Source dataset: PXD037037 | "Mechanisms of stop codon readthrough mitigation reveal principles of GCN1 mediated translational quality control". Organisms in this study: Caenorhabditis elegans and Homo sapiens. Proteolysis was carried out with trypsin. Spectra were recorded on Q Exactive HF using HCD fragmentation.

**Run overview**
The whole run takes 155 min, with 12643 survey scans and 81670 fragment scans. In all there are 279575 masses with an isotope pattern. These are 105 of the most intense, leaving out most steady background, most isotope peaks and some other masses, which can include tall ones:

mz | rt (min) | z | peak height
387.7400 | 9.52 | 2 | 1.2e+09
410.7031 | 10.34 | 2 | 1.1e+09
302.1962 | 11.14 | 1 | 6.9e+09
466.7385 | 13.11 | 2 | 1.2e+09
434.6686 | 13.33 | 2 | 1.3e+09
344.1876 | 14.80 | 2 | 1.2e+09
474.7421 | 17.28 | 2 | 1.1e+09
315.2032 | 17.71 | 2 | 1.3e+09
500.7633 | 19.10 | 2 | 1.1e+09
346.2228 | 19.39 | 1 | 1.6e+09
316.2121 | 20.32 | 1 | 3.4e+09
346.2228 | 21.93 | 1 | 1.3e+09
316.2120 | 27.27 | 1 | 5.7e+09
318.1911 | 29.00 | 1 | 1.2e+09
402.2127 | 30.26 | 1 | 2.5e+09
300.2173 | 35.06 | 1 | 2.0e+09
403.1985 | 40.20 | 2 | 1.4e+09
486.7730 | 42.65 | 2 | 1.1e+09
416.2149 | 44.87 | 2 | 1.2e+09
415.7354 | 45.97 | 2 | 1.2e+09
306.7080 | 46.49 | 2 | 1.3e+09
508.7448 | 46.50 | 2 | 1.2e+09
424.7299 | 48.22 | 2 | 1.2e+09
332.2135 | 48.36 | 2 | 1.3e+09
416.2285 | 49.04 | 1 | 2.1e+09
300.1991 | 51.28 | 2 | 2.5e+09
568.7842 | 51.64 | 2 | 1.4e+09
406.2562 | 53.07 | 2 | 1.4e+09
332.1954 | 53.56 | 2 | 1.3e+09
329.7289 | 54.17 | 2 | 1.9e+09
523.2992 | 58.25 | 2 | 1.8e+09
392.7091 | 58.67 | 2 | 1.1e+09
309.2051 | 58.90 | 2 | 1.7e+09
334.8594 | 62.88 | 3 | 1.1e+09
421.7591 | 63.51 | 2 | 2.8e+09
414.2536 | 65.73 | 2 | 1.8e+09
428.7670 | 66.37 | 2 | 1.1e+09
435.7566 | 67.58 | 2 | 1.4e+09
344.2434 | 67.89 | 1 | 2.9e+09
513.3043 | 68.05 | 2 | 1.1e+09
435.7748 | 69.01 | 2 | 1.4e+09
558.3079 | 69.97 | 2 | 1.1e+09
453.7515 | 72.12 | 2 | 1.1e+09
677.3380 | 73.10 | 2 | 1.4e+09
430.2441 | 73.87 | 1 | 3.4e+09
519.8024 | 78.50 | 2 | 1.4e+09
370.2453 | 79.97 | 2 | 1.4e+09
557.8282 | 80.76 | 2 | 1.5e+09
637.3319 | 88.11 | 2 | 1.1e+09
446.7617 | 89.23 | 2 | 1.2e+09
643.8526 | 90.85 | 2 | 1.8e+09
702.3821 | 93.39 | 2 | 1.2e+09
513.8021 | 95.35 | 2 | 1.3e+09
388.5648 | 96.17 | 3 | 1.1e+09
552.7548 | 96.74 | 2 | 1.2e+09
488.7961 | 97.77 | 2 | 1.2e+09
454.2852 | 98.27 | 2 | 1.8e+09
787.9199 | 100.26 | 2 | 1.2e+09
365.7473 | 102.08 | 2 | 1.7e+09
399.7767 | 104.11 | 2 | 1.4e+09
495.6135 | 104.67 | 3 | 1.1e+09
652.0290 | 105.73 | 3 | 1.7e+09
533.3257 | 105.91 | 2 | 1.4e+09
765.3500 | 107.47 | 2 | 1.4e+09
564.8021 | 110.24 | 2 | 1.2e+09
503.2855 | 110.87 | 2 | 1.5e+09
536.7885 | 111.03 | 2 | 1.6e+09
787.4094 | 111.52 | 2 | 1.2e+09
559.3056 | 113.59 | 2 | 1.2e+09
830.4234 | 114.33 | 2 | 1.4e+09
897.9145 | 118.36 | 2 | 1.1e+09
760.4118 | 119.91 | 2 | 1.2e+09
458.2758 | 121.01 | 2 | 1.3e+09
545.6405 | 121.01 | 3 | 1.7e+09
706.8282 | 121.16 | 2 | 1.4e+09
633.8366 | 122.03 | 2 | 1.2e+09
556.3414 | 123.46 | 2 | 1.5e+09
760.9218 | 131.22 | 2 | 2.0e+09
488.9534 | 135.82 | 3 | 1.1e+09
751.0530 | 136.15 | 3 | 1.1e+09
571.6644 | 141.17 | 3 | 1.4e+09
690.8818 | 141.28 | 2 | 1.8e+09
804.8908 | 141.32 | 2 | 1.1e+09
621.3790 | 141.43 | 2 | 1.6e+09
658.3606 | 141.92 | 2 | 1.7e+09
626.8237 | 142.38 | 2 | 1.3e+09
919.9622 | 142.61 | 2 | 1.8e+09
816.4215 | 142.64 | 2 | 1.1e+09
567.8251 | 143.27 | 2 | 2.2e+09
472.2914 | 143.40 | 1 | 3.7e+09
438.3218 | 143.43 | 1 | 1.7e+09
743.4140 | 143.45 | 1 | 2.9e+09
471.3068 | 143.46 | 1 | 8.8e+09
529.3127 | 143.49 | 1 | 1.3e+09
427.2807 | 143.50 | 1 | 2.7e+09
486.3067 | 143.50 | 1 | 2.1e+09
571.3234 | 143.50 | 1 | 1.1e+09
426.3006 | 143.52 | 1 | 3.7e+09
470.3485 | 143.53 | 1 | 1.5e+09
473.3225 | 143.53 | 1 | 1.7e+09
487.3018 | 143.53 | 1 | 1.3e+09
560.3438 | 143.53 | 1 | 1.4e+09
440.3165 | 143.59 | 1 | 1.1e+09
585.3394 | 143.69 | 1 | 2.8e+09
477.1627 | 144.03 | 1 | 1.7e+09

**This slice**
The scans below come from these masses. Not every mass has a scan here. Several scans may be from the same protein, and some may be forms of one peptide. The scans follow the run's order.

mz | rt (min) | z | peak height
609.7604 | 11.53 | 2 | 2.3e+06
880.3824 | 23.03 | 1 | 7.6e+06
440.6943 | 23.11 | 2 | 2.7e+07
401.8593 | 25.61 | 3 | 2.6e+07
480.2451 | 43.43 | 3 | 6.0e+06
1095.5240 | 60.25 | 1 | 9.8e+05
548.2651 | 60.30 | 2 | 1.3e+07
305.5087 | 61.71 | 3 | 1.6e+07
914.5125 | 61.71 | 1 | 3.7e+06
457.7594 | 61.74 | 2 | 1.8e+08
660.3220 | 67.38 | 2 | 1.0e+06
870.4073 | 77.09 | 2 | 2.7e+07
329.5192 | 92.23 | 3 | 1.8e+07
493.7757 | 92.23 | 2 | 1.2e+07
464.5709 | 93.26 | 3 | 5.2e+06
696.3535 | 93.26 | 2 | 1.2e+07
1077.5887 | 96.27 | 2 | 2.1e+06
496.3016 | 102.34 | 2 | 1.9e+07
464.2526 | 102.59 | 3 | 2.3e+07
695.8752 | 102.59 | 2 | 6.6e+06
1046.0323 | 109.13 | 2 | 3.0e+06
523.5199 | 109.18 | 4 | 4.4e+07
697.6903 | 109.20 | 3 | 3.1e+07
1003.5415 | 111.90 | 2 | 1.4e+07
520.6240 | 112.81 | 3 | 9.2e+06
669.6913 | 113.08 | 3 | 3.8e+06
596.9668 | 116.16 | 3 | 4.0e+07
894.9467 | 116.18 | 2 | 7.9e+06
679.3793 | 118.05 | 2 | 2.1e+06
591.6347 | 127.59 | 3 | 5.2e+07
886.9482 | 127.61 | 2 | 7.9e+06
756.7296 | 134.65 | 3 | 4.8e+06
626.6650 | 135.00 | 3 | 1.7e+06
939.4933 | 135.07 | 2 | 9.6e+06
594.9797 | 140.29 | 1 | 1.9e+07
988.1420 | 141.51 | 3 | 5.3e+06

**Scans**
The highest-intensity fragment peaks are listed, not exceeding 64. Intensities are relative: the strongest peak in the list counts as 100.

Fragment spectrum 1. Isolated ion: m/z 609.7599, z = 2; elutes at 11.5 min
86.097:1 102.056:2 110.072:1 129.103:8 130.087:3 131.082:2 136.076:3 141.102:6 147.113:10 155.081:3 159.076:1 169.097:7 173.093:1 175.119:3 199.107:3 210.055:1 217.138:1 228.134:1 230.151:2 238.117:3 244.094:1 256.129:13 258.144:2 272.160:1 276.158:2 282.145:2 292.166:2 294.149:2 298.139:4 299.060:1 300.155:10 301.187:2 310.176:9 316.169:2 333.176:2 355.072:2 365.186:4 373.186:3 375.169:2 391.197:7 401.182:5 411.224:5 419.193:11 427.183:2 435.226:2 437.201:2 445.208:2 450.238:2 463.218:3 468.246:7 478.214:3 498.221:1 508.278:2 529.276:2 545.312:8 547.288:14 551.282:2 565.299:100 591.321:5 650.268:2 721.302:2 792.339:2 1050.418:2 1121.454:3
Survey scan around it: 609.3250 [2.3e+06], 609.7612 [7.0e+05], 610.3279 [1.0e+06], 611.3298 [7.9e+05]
Putative IDs:
* PAEEAAGDSDEK [99%]
From: SWI/SNF complex subunit SMARCC2 (swsn-1, H8ESF3)
Labelled peaks:
102.056  imm. E
129.103  y_1-H2O
130.087  y_1-NH3
141.102  a_2
147.113  y_1
169.097  b_2
258.144  y_2-H2O
276.158  y_2
298.139  b_3
427.183  b_4
478.214  y_4
498.221  b_5
650.268  y_6
721.302  y_7
792.339  y_8
1050.418  y_10
1121.454  y_11

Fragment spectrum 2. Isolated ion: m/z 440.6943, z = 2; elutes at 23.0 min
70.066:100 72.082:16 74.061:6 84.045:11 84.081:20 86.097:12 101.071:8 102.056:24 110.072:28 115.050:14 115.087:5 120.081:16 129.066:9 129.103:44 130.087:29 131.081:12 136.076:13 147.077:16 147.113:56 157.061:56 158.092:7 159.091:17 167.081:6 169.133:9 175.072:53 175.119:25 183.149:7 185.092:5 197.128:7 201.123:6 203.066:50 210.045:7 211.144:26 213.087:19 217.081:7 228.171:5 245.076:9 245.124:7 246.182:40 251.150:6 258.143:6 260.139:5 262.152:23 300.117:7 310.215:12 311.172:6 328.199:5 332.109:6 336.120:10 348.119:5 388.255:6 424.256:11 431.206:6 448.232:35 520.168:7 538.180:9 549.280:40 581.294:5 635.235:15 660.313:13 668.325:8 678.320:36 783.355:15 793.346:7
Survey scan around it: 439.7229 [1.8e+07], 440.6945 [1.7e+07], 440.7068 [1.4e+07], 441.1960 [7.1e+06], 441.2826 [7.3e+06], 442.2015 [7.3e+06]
Putative IDs:
* SDETWSR [99%]
From: Nematode cuticle collagen N-terminal domain-containing protein (col-184, Q19470)
Labelled peaks:
74.061  imm. T
84.045  imm. E-H2O
102.056  imm. E
158.092  y_1-NH3
159.091  imm. W
175.072  a_2
175.119  y_1
203.066  b_2
245.124  y_2-NH3
262.152  y_2
332.109  b_3
431.206  y_3-NH3
448.232  y_3
549.280  y_4
660.313  y_5-H2O
678.320  y_5
793.346  y_6

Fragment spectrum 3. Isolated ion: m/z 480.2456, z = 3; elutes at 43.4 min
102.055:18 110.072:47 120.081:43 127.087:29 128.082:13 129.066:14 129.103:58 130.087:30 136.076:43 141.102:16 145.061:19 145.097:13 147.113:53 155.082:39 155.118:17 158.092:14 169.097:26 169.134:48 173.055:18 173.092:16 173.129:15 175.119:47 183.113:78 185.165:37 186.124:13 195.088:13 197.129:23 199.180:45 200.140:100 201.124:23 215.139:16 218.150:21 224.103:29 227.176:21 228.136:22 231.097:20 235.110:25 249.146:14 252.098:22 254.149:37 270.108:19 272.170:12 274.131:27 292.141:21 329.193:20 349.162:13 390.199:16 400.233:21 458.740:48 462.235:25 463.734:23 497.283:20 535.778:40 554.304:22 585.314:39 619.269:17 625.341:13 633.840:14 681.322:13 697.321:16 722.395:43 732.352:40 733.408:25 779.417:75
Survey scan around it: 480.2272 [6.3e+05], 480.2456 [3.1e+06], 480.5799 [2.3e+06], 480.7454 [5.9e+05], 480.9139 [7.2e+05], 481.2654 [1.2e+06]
Putative IDs:
* DGPVGPHGPAGPAGPR [99%]
From: Nematode cuticle collagen N-terminal domain-containing protein (col-184, Q19470)
Labelled peaks:
110.072  imm. H
145.061  a_2
158.092  y_1-NH3
173.055  b_2
175.119  y_1
249.146  y_5^2
252.098  b_3-H2O
254.149  GPV internal
270.108  b_3
272.170  y_2
292.141  GPH internal
329.193  y_3
349.162  GPHG internal
400.233  y_4
458.740  y_10^2
497.283  y_5
535.778  y_12^2
554.304  y_6
585.314  y_13^2
625.341  y_7
633.840  y_14^2
722.395  y_8
779.417  y_9

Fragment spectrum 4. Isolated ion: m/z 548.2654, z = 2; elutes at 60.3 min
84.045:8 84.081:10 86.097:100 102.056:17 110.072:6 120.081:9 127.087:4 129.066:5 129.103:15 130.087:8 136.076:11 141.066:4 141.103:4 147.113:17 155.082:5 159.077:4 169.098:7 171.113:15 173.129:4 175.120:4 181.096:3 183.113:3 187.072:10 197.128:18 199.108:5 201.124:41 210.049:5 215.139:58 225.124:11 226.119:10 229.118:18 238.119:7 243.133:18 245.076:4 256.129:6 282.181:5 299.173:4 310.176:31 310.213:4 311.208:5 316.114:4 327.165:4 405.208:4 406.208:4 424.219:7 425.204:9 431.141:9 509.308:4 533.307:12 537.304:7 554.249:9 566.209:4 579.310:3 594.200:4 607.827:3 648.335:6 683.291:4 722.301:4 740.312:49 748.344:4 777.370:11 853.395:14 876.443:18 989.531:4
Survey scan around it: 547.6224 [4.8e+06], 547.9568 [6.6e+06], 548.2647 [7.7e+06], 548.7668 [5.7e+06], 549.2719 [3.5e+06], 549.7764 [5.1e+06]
Putative IDs:
* ELIGEEDYK [99%]
From: CAAX prenyl protease 1 homolog (fce-1, Q9XVE5)
Labelled peaks:
84.045  imm. E-H2O
84.081  imm. K-NH3
86.097  imm. L/I
102.056  a_1
129.103  y_1-H2O
130.087  y_1-NH3
136.076  imm. Y
147.113  y_1
159.077  GE-CO internal
171.113  IG internal
187.072  GE internal
215.139  a_2
225.124  b_2-H2O
243.133  b_2
245.076  ED internal
310.176  y_2
316.114  GEE internal
425.204  y_3
431.141  GEED internal
554.249  y_4
683.291  y_5
722.301  y_6-H2O
740.312  y_6
853.395  y_7
Looks chimeric with: VEPTGPAIVEDERTK, 3+, precursor 547.62. Ions: b_2 229.118, y_4 533.307, y_5 648.335, y_6 777.370, y_7 876.443, y_8 989.531

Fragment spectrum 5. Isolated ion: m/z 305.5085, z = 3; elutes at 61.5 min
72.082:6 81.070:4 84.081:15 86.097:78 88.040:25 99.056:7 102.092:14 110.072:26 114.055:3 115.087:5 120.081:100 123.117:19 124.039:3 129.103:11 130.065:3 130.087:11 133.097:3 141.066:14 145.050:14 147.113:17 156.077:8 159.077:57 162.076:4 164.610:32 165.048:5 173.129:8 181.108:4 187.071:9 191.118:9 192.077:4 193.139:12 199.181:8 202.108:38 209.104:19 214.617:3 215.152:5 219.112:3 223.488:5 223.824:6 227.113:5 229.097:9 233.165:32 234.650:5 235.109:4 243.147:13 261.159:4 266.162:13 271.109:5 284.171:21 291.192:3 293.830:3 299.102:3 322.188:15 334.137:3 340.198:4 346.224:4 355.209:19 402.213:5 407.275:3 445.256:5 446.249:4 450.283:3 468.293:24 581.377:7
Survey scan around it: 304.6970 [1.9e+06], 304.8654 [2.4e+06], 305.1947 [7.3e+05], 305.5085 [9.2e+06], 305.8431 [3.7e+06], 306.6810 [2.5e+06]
Putative IDs:
* DAFILAHK [99%]
From: Translocon-associated protein subunit beta (trap-2, Q22169)
Labelled peaks:
84.081  imm. K-NH3
86.097  imm. L/I
88.040  a_1
110.072  imm. H
120.081  imm. F
129.103  y_1-H2O
130.087  y_1-NH3
147.113  y_1
159.077  a_2
181.108  AH-CO internal
187.071  b_2
191.118  AF-CO internal
209.104  AH internal
219.112  AF internal
233.165  FI-CO internal
234.650  y_4^2
261.159  FI internal
266.162  y_2-H2O
284.171  y_2
291.192  y_5^2
322.188  LAH internal
334.137  b_3
355.209  y_3
450.283  y_4-H2O
468.293  y_4
581.377  y_5

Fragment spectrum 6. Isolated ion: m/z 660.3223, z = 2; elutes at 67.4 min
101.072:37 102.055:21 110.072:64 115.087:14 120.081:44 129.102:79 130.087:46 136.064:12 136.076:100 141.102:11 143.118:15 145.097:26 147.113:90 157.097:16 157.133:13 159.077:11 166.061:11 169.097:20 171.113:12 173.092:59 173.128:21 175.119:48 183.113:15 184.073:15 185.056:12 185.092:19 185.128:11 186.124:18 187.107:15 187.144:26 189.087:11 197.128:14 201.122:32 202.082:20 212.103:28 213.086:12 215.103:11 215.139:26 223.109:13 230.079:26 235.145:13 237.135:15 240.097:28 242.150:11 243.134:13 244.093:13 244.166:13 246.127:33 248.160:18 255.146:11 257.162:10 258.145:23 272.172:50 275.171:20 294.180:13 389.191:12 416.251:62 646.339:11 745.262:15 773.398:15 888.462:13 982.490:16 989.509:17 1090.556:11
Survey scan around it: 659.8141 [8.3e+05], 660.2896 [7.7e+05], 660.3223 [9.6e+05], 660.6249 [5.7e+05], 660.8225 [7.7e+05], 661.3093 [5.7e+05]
Putative IDs:
* NDTTELEELQK [99%]
From: HoloCentric chromosome binding Protein (hcp-2, Q22257)
Labelled peaks:
101.072  imm. Q
102.055  imm. E
129.102  y_1-H2O
130.087  y_1-NH3
147.113  y_1
202.082  a_2
230.079  b_2
257.162  y_2-H2O
258.145  y_2-NH3
275.171  y_2
646.339  y_5
888.462  y_7
989.509  y_8
1090.556  y_9

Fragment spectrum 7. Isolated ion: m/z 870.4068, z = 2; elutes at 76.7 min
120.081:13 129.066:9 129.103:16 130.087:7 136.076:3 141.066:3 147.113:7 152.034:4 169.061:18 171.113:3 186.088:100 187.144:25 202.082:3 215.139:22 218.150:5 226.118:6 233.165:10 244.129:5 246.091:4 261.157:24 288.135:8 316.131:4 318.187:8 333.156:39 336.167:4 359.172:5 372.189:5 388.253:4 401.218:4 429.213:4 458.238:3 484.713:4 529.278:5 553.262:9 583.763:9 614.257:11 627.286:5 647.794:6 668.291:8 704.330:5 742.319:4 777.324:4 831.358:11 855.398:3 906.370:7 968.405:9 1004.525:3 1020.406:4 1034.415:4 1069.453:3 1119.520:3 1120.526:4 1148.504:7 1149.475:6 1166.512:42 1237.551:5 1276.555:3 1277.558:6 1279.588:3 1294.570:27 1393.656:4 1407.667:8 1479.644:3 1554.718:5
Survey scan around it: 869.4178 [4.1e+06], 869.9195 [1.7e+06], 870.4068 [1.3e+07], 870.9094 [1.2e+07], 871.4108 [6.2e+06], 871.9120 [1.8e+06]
Putative IDs:
* GQFLGAPTHYDYENK [99%]
From: Cytochrome c oxidase subunit 4 (cox-4, Q9U329)
Labelled peaks:
120.081  imm. F
129.066  GA internal
129.103  y_1-H2O
130.087  y_1-NH3
136.076  imm. Y
147.113  y_1
169.061  b_2-NH3
171.113  LG internal
186.088  b_2
226.118  GAP internal
244.129  y_2-NH3
261.157  y_2
316.131  b_3-NH3
333.156  b_3
336.167  PTH internal
372.189  y_3-H2O
429.213  b_4-NH3
484.713  y_7^2
553.262  y_4
583.763  y_9^2
614.257  PTHYD internal
647.794  y_11^2
668.291  y_5
704.330  y_12^2
777.324  PTHYDY internal
831.358  y_6
968.405  y_7
1069.453  y_8
1148.504  y_9-H2O
1149.475  y_9-NH3
1166.512  y_9
1237.551  y_10
1276.555  y_11-H2O
1277.558  y_11-NH3
1294.570  y_11
1407.667  y_12
1479.644  b_13
1554.718  y_13

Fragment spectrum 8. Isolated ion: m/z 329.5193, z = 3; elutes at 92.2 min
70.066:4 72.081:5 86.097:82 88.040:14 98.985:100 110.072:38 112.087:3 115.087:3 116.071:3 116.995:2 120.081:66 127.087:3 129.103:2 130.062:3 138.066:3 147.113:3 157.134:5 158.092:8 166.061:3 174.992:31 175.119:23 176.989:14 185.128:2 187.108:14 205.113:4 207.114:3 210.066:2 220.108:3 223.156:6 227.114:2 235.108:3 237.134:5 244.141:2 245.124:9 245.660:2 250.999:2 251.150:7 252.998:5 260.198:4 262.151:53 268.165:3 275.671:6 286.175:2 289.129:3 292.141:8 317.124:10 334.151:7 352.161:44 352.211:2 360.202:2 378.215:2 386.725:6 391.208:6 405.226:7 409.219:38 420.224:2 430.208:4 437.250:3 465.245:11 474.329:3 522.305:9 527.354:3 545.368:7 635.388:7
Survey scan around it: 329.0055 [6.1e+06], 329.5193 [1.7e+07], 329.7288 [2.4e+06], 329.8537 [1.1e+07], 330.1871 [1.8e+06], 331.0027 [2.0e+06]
Putative IDs:
* DVHLLFSR [99%]
From: Large ribosomal subunit protein mL43 (mrpl-34, O02220)
Labelled peaks:
72.081  imm. V
86.097  imm. L/I
88.040  a_1
110.072  imm. H
112.087  imm. R-NH3
120.081  imm. F
158.092  y_1-NH3
175.119  y_1
187.108  a_2
205.113  y_3^2
207.114  FS-CO internal
223.156  HL-CO internal
235.108  FS internal
237.134  VH internal
244.141  y_2-H2O
245.124  y_2-NH3
251.150  HL internal
262.151  y_2
334.151  b_3-H2O
352.161  b_3
378.215  y_6-NH3^2
386.725  y_6^2
391.208  y_3-H2O
409.219  y_3
437.250  a_4
465.245  b_4
522.305  y_4
635.388  y_5

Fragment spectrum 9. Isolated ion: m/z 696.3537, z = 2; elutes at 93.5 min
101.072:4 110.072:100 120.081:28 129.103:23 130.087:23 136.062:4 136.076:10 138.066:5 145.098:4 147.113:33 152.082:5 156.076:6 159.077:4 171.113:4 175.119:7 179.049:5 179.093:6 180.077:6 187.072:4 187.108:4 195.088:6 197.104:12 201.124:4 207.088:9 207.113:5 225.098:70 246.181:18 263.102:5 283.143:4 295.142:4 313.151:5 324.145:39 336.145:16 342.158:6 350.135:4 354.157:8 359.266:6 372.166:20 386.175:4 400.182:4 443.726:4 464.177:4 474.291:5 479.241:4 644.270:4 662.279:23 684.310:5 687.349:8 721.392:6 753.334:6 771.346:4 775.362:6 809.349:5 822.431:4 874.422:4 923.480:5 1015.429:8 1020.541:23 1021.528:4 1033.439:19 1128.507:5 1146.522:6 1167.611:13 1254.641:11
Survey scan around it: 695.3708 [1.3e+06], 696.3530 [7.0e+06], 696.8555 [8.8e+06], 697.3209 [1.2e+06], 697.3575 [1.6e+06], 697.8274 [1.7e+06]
Putative IDs:
* HSFPTNSFDIVK [99%]
From: Translocon-associated protein subunit beta (trap-2, Q22169)
Labelled peaks:
110.072  imm. H
120.081  imm. F
129.103  y_1-H2O
130.087  y_1-NH3
147.113  y_1
197.104  a_2
207.088  b_2-H2O
225.098  b_2
246.181  y_2
263.102  FD internal
295.142  PTN-H2O internal
313.151  PTN internal
350.135  SFD internal
354.157  b_3-H2O
359.266  y_3
372.166  b_3
386.175  b_7^2
400.182  PTNS internal
464.177  NSFD internal
474.291  y_4
662.279  PTNSFD internal
684.310  b_6
687.349  precursor-H2O^2
753.334  b_7-H2O
771.346  b_7
822.431  y_7
923.480  y_8
1015.429  b_9-H2O
1020.541  y_9
1033.439  b_9
1128.507  b_10-H2O
1146.522  b_10
1167.611  y_10
1254.641  y_11

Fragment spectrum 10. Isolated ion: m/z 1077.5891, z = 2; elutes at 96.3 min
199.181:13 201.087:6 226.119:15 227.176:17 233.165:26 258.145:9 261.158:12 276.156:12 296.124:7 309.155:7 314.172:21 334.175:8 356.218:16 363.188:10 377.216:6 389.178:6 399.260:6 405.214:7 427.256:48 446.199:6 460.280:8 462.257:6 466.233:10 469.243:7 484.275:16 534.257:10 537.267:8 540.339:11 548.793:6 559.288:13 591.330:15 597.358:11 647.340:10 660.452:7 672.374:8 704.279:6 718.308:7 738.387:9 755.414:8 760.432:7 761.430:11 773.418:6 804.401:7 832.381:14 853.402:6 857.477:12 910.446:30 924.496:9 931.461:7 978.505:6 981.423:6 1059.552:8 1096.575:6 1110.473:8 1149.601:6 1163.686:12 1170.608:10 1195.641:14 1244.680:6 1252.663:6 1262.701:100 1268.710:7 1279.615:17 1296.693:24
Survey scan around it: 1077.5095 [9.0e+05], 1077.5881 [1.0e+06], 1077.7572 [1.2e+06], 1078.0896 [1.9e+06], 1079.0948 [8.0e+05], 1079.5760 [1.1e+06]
Putative IDs:
* RIEQNLNVEVTPGATAAIEK at M+1 [85%]
From: Cysteine and histidine-rich domain-containing protein 1 (chp-1, G5EEI8)
Labelled peaks:
258.145  y_2-H2O
276.156  y_2
460.280  y_4
760.432  y_8
761.430  y_8 iso1
857.477  y_9
1096.575  b_9
1195.641  b_10
1296.693  b_11

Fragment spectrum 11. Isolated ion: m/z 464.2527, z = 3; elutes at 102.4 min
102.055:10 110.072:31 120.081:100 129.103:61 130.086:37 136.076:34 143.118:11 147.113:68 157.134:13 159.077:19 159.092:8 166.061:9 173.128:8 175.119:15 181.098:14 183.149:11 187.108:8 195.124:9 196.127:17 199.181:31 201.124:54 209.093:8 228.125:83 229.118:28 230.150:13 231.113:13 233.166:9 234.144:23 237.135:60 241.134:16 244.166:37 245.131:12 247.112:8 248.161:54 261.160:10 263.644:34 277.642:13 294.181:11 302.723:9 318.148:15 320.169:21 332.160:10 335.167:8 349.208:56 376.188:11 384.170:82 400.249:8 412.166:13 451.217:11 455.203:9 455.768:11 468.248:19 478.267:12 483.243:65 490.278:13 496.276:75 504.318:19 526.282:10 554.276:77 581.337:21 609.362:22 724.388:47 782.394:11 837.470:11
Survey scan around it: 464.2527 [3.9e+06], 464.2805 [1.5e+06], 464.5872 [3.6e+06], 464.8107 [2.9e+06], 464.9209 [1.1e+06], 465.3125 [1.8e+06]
Putative IDs:
* VHM[+15.9949]VAIDIFTTK [99%]
From: Eukaryotic translation initiation factor 5A-1 (iff-1, P34563)
Labelled peaks:
110.072  imm. H
120.081  imm. F
129.103  y_1-H2O
130.086  y_1-NH3
147.113  y_1
201.124  ID-CO internal
229.118  ID internal
230.150  y_2-H2O
233.166  IF-CO internal
237.135  b_2
247.112  M[+15.9949]V internal
248.161  y_2
261.160  IF internal
277.642  b_5^2
318.148  M[+15.9949]VA internal
320.169  b_3-CH4SO
349.208  y_3
376.188  DIF internal
384.170  b_3
478.267  y_4-H2O
483.243  b_4
490.278  b_5-CH4SO
496.276  y_4
526.282  a_5
554.276  b_5
609.362  y_5
724.388  y_6
782.394  b_7
837.470  y_7

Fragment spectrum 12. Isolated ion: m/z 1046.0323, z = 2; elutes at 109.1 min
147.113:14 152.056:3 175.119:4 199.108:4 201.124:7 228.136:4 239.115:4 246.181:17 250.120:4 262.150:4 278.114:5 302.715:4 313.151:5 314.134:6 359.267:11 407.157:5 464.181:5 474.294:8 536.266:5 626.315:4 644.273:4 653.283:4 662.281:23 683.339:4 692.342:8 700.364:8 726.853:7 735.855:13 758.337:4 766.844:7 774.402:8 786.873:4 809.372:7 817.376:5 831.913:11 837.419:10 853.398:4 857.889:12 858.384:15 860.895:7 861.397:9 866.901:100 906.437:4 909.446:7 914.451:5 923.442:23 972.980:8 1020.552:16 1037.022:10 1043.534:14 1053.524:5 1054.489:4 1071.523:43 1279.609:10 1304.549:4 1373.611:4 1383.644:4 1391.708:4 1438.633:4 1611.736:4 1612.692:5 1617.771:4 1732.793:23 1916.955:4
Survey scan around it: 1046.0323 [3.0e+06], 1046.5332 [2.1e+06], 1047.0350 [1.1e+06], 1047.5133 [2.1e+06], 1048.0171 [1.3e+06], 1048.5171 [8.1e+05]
Compared with scan 9, the neutral mass is about 699.36 Da heavier. Recurring here: scan 9's y_1, y_2, y_3, y_4 and y_9. Moved by the same mass, divided by the ion's charge: that scan's b_3 to 1071.523 (b_9 here), b_7^2 to 735.855 (b_13^2 here), b_9 to 1732.793 (b_15 here).
Putative IDs:
* VTIDDRHSFPTNSFDIVK [99%]
From: Translocon-associated protein subunit beta (trap-2, Q22169)
Labelled peaks:
147.113  y_1
199.108  PT internal
201.124  b_2
246.181  y_2
313.151  PTN internal
359.267  y_3
464.181  NSFD internal
474.294  y_4
536.266  b_9^2
626.315  b_11-H2O^2
662.281  PTNSFD internal
683.339  b_6-NH3
692.342  b_12^2
700.364  b_6
726.853  b_13-H2O^2
735.855  b_13^2
774.402  y_13^2
831.913  y_14^2
837.419  b_7
857.889  b_15-H2O^2
858.384  b_15-NH3^2
866.901  b_15^2
906.437  b_8-H2O
914.451  b_16-H2O^2
923.442  b_16^2
972.980  b_17^2
1020.552  y_9
1037.022  precursor-H2O^2
1043.534  a_9
1053.524  b_9-H2O
1054.489  b_9-NH3
1071.523  b_9
1391.708  y_12
1617.771  b_14
1732.793  b_15

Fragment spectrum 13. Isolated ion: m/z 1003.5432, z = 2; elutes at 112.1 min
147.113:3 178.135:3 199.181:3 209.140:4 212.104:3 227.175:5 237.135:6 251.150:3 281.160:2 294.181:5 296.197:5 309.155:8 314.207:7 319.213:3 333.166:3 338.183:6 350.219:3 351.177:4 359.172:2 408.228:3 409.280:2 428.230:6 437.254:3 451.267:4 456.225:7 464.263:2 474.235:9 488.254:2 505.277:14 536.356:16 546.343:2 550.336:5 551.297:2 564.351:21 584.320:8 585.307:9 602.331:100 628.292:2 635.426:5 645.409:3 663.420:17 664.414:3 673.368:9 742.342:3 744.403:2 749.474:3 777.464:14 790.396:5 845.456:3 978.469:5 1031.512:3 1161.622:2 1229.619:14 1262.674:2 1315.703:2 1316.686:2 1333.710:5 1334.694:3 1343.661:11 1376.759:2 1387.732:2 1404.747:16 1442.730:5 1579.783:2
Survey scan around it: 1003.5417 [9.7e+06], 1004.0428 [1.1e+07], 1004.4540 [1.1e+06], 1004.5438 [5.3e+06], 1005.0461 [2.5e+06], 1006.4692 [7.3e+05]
Putative IDs:
* ILSLHVNPTGETAAPPNFK [99%]
From: Nematode cuticle collagen N-terminal domain-containing protein (col-184, Q19470)
Labelled peaks:
147.113  y_1
199.181  a_2
209.140  HV-CO internal
212.104  NP internal
227.175  b_2
237.135  HV internal
251.150  LH internal
294.181  y_2
296.197  b_3-H2O
309.155  PPN internal
314.207  b_3
338.183  SLH internal
350.219  LHV internal
351.177  HVN internal
359.172  PNF internal
408.228  y_3
409.280  b_4-H2O
437.254  SLHV internal
451.267  LSLH internal
456.225  PPNF internal
464.263  LHVN internal
488.254  y_4-NH3
505.277  y_4
536.356  a_5
546.343  b_5-H2O
564.351  b_5
585.307  y_5-NH3
602.331  y_5
635.426  a_6
645.409  b_6-H2O
663.420  b_6
673.368  y_6
744.403  y_7
777.464  b_7
790.396  y_15^2
845.456  y_8
1031.512  y_10
1161.622  b_11
1229.619  y_12
1262.674  b_12
1315.703  b_13-H2O
1316.686  b_13-NH3
1333.710  b_13
1343.661  y_13
1376.759  a_14
1387.732  b_14-NH3
1404.747  b_14
1442.730  y_14
1579.783  y_15

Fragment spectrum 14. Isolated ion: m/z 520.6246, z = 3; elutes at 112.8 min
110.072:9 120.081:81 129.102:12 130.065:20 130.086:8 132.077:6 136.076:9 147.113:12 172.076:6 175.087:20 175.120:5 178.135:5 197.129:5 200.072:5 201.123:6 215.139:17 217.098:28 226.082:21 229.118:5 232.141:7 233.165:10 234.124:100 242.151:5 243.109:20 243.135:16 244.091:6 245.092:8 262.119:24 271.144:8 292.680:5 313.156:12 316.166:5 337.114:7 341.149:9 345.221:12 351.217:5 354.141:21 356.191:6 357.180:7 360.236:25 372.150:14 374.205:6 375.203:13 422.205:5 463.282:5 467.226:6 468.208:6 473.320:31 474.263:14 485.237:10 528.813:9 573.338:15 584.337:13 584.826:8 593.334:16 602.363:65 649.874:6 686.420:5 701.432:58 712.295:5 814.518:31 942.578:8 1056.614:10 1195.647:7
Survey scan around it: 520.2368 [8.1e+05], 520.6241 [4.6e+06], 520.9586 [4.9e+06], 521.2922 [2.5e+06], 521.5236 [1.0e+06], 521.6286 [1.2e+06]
Putative IDs:
* NFIENQLVEIGRK [99%]
From: Large ribosomal subunit protein mL43 (mrpl-34, O02220)
Labelled peaks:
120.081  imm. F
129.102  y_1-H2O
130.086  y_1-NH3
147.113  y_1
201.123  VE-CO internal
215.139  IE-CO internal
226.082  EN-H2O internal
229.118  VE internal
234.124  a_2
242.151  QL internal
243.109  NQ internal
243.135  IE internal
244.091  EN internal
245.092  b_2-NH3
262.119  b_2
292.680  y_5-H2O^2
351.217  y_6^2
354.141  ENQ-H2O internal
356.191  NQL internal
357.180  IEN internal
360.236  y_3
372.150  ENQ internal
375.203  b_3
463.282  y_8-NH3^2
473.320  y_4
485.237  IENQ internal
528.813  y_9^2
584.826  y_10-NH3^2
593.334  y_10^2
602.363  y_5
649.874  y_11^2
701.432  y_6
814.518  y_7
942.578  y_8
1056.614  y_9

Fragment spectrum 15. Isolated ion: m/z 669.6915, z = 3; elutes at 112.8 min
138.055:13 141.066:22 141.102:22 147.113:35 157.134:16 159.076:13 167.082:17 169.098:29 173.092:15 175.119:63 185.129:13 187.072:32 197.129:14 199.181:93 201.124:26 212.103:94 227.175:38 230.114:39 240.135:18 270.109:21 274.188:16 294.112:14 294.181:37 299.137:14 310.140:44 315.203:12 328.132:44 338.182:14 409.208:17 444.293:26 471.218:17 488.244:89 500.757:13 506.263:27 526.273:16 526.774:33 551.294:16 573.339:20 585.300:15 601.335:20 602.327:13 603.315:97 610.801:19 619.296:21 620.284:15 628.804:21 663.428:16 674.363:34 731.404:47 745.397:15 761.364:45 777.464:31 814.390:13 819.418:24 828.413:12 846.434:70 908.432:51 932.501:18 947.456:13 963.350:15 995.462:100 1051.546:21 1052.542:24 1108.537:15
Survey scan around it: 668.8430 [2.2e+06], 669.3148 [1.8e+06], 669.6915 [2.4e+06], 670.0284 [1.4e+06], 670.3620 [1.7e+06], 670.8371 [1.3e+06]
Against scan 13, the neutral mass is about 0.98 Da heavier. Recurring here: scan 13's b_2, b_6, b_7, y_1 and y_2. Moved by the same mass: scan 13's y_3 to 409.208, y_4 to 506.263, y_5 to 603.315, y_6 to 674.363, y_7 to 745.397.
Putative IDs:
* ILSLHVNPTGETAAPPN[+0.9840]FK [98%]
From: Nematode cuticle collagen N-terminal domain-containing protein (col-184, Q19470)
Labelled peaks:
147.113  y_1
199.181  a_2
227.175  b_2
240.135  AAP internal
294.181  y_2
310.140  PPN[+0.9840] internal
338.182  SLH internal
409.208  y_3
488.244  y_9^2
506.263  y_4
603.315  y_5
663.428  b_6
674.363  y_6
745.397  y_7
777.464  b_7
828.413  y_8-H2O
846.434  y_8

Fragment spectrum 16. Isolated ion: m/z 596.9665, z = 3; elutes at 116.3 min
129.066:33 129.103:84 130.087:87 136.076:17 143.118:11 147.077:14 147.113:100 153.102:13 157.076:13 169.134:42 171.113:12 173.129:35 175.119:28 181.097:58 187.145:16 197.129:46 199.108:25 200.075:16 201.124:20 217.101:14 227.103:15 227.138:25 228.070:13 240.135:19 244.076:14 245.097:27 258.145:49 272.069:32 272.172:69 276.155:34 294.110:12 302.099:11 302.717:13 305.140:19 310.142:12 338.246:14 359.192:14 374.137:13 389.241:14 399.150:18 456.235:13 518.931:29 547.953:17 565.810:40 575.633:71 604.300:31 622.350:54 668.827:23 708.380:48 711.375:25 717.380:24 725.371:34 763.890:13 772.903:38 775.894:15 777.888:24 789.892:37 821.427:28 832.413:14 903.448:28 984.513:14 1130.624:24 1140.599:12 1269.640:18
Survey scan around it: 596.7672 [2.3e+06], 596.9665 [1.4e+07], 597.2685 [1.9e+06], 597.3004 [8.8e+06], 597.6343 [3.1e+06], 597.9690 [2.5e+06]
Putative IDs:
* M[+15.9949]PEGDLGNTIREALEK [99%]
From: Eukaryotic translation initiation factor 5A-1 (iff-1, P34563)
Labelled peaks:
129.103  y_1-H2O
130.087  y_1-NH3
147.113  y_1
181.097  b_2-CH4SO
217.101  a_2
245.097  b_2
258.145  y_2-H2O
276.155  y_2
302.099  EGD internal
310.142  b_3-CH4SO
374.137  b_3
389.241  y_3
399.150  PEGD internal
547.953  y_15^3
565.810  y_10^2
575.633  precursor-CH4SO^3
622.350  y_11^2
708.380  y_13^2
763.890  y_14-H2O^2
772.903  y_14^2
821.427  y_15^2
1130.624  y_10

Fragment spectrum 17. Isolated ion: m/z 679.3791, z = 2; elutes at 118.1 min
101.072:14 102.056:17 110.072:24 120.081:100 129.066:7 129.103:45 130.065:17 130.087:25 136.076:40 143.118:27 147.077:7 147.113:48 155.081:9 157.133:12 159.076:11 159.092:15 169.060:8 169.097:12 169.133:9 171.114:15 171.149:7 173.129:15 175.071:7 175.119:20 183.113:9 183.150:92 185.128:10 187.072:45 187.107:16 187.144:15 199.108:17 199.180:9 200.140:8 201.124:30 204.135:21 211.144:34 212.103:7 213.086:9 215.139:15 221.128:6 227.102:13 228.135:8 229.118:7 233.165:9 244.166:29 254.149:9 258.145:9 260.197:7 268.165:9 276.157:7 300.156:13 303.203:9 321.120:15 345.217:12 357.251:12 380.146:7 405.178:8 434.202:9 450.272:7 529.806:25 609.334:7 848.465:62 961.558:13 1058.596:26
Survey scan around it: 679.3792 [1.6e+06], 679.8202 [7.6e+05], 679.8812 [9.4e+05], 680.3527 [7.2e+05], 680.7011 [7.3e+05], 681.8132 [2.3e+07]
Putative IDs:
* EGIPIGGGVQFVGK [99%]
From: P-granule-associated protein deps-1 (deps-1, Q9N303)
Labelled peaks:
101.072  imm. Q
102.056  a_1
120.081  imm. F
129.103  y_1-H2O
130.087  y_1-NH3
147.113  y_1
159.076  a_2
169.060  b_2-H2O
187.072  b_2
187.107  y_2-NH3
204.135  y_2
228.135  IGG internal
268.165  GIP internal
300.156  b_3
303.203  y_3
450.272  y_4
529.806  y_11^2
848.465  y_9
1058.596  y_11

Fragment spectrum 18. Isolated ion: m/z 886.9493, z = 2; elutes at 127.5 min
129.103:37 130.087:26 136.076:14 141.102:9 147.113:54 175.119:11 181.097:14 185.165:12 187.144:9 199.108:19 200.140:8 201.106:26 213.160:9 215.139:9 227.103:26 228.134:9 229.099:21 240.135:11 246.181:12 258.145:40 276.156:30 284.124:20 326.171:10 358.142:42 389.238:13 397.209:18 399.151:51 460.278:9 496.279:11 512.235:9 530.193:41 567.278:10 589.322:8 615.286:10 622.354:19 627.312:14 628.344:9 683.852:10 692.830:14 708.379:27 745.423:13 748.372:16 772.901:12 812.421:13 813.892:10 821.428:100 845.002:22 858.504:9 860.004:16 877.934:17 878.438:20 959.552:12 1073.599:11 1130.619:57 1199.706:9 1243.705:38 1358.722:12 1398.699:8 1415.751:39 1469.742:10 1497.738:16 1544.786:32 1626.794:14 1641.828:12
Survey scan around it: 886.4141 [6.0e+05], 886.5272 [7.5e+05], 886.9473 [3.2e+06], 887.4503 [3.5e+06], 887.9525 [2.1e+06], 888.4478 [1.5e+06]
Compared with scan 16, this peptide measures about 15.99 Da lighter. Recurring here: that scan's y_1, y_2, y_3, y_10, y_11^2, y_13^2, y_14^2 and y_15^2. Moved by the same mass: that scan's b_2 to 229.099, b_3 to 358.142.
Putative IDs:
* MPEGDLGNTIREALEK [99%]
From: Eukaryotic translation initiation factor 5A-1 (iff-1, P34563)
Labelled peaks:
129.103  y_1-H2O
130.087  y_1-NH3
147.113  y_1
187.144  TI-CO internal
199.108  PE-CO internal
201.106  a_2
215.139  TI internal
227.103  PE internal
229.099  b_2
258.145  y_2-H2O
276.156  y_2
284.124  PEG internal
358.142  b_3
389.238  y_3
399.151  PEGD internal
460.278  y_4
512.235  PEGDL internal
530.193  b_5
589.322  y_5
622.354  y_11^2
692.830  b_13^2
708.379  y_13^2
745.423  y_6
772.901  y_14^2
812.421  y_15-H2O^2
813.892  b_15^2
821.428  y_15^2
858.504  y_7
877.934  precursor-H2O^2
878.438  precursor-NH3^2
959.552  y_8
1073.599  y_9
1130.619  y_10
1243.705  y_11
1358.722  y_12
1415.751  y_13
1469.742  a_14
1497.738  b_14
1544.786  y_14
1626.794  b_15
1641.828  y_15

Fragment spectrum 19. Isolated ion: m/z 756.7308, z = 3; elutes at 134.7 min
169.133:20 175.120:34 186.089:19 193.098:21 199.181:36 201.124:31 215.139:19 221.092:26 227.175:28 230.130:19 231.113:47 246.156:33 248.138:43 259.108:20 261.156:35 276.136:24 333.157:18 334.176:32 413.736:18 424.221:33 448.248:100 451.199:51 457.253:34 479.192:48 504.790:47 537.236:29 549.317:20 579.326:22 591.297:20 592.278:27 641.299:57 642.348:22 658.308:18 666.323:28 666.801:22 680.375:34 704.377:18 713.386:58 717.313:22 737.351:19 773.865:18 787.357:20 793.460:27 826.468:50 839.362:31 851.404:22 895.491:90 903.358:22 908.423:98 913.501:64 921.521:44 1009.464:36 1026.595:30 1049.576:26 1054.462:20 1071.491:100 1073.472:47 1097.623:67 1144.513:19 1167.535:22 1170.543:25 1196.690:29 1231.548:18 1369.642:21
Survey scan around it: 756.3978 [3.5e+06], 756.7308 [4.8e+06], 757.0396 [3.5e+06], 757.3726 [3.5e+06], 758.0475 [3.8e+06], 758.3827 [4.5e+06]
Putative IDs:
* SVRAEDELNGFGAGALTGAIYR at M+1 [85%]
From: Mitochondrial import inner membrane translocase subunit TIM23 (timm-23, Q9XVQ2)
Labelled peaks:
175.120  y_1
579.326  y_5
641.299  b_6-NH3
658.308  b_6
680.375  y_6
787.357  b_7
793.460  y_7
921.521  y_9
1049.576  y_11
1054.462  b_10-NH3
1071.491  b_10

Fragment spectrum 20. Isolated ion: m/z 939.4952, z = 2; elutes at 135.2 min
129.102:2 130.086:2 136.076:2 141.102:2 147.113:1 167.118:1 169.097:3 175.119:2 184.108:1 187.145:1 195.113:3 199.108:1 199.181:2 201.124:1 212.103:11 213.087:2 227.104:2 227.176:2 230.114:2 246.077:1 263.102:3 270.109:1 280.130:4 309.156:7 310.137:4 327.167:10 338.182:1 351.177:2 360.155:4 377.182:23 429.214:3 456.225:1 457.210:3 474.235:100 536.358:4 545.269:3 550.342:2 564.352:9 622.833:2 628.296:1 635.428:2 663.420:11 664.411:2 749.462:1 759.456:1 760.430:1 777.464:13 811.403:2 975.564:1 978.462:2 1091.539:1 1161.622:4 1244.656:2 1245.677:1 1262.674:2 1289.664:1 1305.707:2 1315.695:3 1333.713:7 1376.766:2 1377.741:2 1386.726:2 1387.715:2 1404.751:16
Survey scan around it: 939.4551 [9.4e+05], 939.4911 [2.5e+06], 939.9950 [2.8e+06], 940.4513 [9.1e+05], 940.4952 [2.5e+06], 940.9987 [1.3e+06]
Against scan 13, this peptide measures about 128.10 Da lighter. Recurring here: that scan's b_2, b_5, b_6, b_7, b_11, b_12, b_13 and b_14. Moved by the same mass: that scan's y_3 to 280.130 (y_2 here), y_4 to 377.182 (y_3 here), y_5 to 474.235 (y_4 here), y_6 to 545.269 (y_5 here).
Putative IDs:
* ILSLHVNPTGETAAPPNF [99%]
From: Nematode cuticle collagen N-terminal domain-containing protein (col-184, Q19470)
Labelled peaks:
141.102  AP-CO internal
167.118  PP-CO internal
169.097  AP internal
184.108  NP-CO internal
195.113  PP internal
199.108  PT internal
199.181  a_2
201.124  LS internal
212.103  NP internal
227.176  b_2
263.102  y_2-NH3
280.130  y_2
309.156  PPN internal
338.182  SLH internal
351.177  HVN internal
360.155  y_3-NH3
377.182  y_3
456.225  y_4-H2O
457.210  y_4-NH3
474.235  y_4
536.358  a_5
545.269  y_5
564.352  b_5
622.833  b_12-H2O^2
635.428  a_6
663.420  b_6
759.456  b_7-H2O
760.430  b_7-NH3
777.464  b_7
975.564  b_9
1161.622  b_11
1244.656  b_12-H2O
1262.674  b_12
1315.695  b_13-H2O
1333.713  b_13
1387.715  b_14-NH3
1404.751  b_14

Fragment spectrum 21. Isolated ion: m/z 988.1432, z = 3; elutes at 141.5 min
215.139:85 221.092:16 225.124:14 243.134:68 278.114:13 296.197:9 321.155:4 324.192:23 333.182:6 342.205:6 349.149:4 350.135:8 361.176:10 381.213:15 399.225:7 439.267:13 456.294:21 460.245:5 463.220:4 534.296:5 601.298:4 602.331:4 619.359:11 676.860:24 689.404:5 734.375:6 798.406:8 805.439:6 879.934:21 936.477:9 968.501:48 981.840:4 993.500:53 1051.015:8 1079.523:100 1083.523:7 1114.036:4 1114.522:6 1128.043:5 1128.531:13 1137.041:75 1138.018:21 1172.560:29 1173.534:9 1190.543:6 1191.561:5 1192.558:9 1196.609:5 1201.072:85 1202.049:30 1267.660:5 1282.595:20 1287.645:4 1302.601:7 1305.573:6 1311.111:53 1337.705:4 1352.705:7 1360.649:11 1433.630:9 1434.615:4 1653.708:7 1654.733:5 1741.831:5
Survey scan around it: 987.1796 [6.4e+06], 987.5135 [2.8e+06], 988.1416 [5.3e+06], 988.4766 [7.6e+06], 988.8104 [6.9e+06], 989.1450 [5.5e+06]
Putative IDs:
* ELVGYGAN[+0.9840]GDNIYQDRLDYWYPAIR [99%]
From: Cytochrome c oxidase subunit 4 (cox-4, Q9U329)
Labelled peaks:
215.139  a_2
221.092  GY internal
225.124  b_2-H2O
243.134  b_2
278.114  GYG internal
324.192  b_3-H2O
342.205  b_3
349.149  GYGA internal
381.213  b_4-H2O
399.225  b_4
439.267  y_4-NH3
456.294  y_4
601.298  b_6-H2O
602.331  y_5-NH3
619.359  y_5
676.860  y_10^2
734.375  y_11^2
798.406  y_12^2
805.439  y_6
879.934  y_13^2
936.477  y_14^2
968.501  y_7
993.500  y_15^2
1051.015  y_16^2
1079.523  y_17^2
1083.523  y_8
1128.043  y_18-H2O^2
1128.531  y_18-NH3^2
1137.041  y_18^2
1172.560  y_19^2
1192.558  y_20-NH3^2
1196.609  y_9
1201.072  y_20^2
1282.595  y_21^2
1302.601  b_22^2
1311.111  y_22^2
1352.705  y_10
1360.649  y_23^2
1741.831  y_13-NH3

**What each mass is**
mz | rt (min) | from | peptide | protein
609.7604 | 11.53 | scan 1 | PAEEAAGDSDEK | swsn-1
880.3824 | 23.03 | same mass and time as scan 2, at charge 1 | SDETWSR | col-184
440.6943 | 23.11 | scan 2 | SDETWSR | col-184
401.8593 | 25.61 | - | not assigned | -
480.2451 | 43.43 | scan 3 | DGPVGPHGPAGPAGPR | col-184
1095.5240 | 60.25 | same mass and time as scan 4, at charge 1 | ELIGEEDYK | fce-1
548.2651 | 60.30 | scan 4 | ELIGEEDYK | fce-1
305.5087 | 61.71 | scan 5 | DAFILAHK | trap-2
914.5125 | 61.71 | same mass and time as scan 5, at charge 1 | DAFILAHK | trap-2
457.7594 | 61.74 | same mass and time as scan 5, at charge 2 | DAFILAHK | trap-2
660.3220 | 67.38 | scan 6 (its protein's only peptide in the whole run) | NDTTELEELQK | hcp-2 (rests on one peptide)
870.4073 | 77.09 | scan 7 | GQFLGAPTHYDYENK | cox-4
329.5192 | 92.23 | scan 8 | DVHLLFSR | mrpl-34
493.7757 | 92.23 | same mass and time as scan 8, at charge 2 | DVHLLFSR | mrpl-34
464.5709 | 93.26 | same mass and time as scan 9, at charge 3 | HSFPTNSFDIVK | trap-2
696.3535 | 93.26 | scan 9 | HSFPTNSFDIVK | trap-2
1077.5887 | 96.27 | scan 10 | RIEQNLNVEVTPGATAAIEK at M+1 | chp-1
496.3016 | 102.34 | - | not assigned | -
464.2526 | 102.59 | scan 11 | VHM[+15.9949]VAIDIFTTK | iff-1
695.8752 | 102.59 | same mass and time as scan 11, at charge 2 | VHM[+15.9949]VAIDIFTTK | iff-1
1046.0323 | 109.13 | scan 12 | VTIDDRHSFPTNSFDIVK | trap-2
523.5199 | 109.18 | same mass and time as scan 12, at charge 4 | VTIDDRHSFPTNSFDIVK | trap-2
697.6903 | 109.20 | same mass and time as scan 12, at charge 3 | VTIDDRHSFPTNSFDIVK | trap-2
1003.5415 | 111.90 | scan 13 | ILSLHVNPTGETAAPPNFK | col-184
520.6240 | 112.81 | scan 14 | NFIENQLVEIGRK | mrpl-34
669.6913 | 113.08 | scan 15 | ILSLHVNPTGETAAPPN[+0.9840]FK | col-184
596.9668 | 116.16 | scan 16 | M[+15.9949]PEGDLGNTIREALEK | iff-1
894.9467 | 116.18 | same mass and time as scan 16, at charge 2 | M[+15.9949]PEGDLGNTIREALEK | iff-1
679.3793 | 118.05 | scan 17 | EGIPIGGGVQFVGK | deps-1
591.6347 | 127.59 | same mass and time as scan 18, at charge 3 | MPEGDLGNTIREALEK | iff-1
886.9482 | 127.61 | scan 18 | MPEGDLGNTIREALEK | iff-1
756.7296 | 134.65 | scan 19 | SVRAEDELNGFGAGALTGAIYR at M+1 | timm-23
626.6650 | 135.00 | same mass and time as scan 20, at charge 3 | ILSLHVNPTGETAAPPNF | col-184
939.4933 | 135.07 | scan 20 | ILSLHVNPTGETAAPPNF | col-184
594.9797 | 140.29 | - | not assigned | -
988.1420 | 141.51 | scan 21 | ELVGYGAN[+0.9840]GDNIYQDRLDYWYPAIR | cox-4

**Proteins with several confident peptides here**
- Scans 2, 3, 13, 15 and 20: 4 peptides of Nematode cuticle collagen N-terminal domain-containing protein (col-184, Q19470). These scans cover residues 53-78 and 193-208 of its 291 residues.
- Scans 5, 9 and 12: 3 peptides of Translocon-associated protein subunit beta (trap-2, Q22169). These scans cover residues 24-31 and 61-78 of its 188 residues.
- Scans 7 and 21: 2 peptides of Cytochrome c oxidase subunit 4 (cox-4, Q9U329). These scans cover residues 34-58 and 158-172 of its 175 residues.
- Scans 8 and 14: 2 peptides of Large ribosomal subunit protein mL43 (mrpl-34, O02220). These scans cover residues 64-76 and 119-126 of its 189 residues.
- Scans 11, 16 and 18: 2 peptides of Eukaryotic translation initiation factor 5A-1 (iff-1, P34563). These scans cover residues 60-71 and 119-134 of its 161 residues.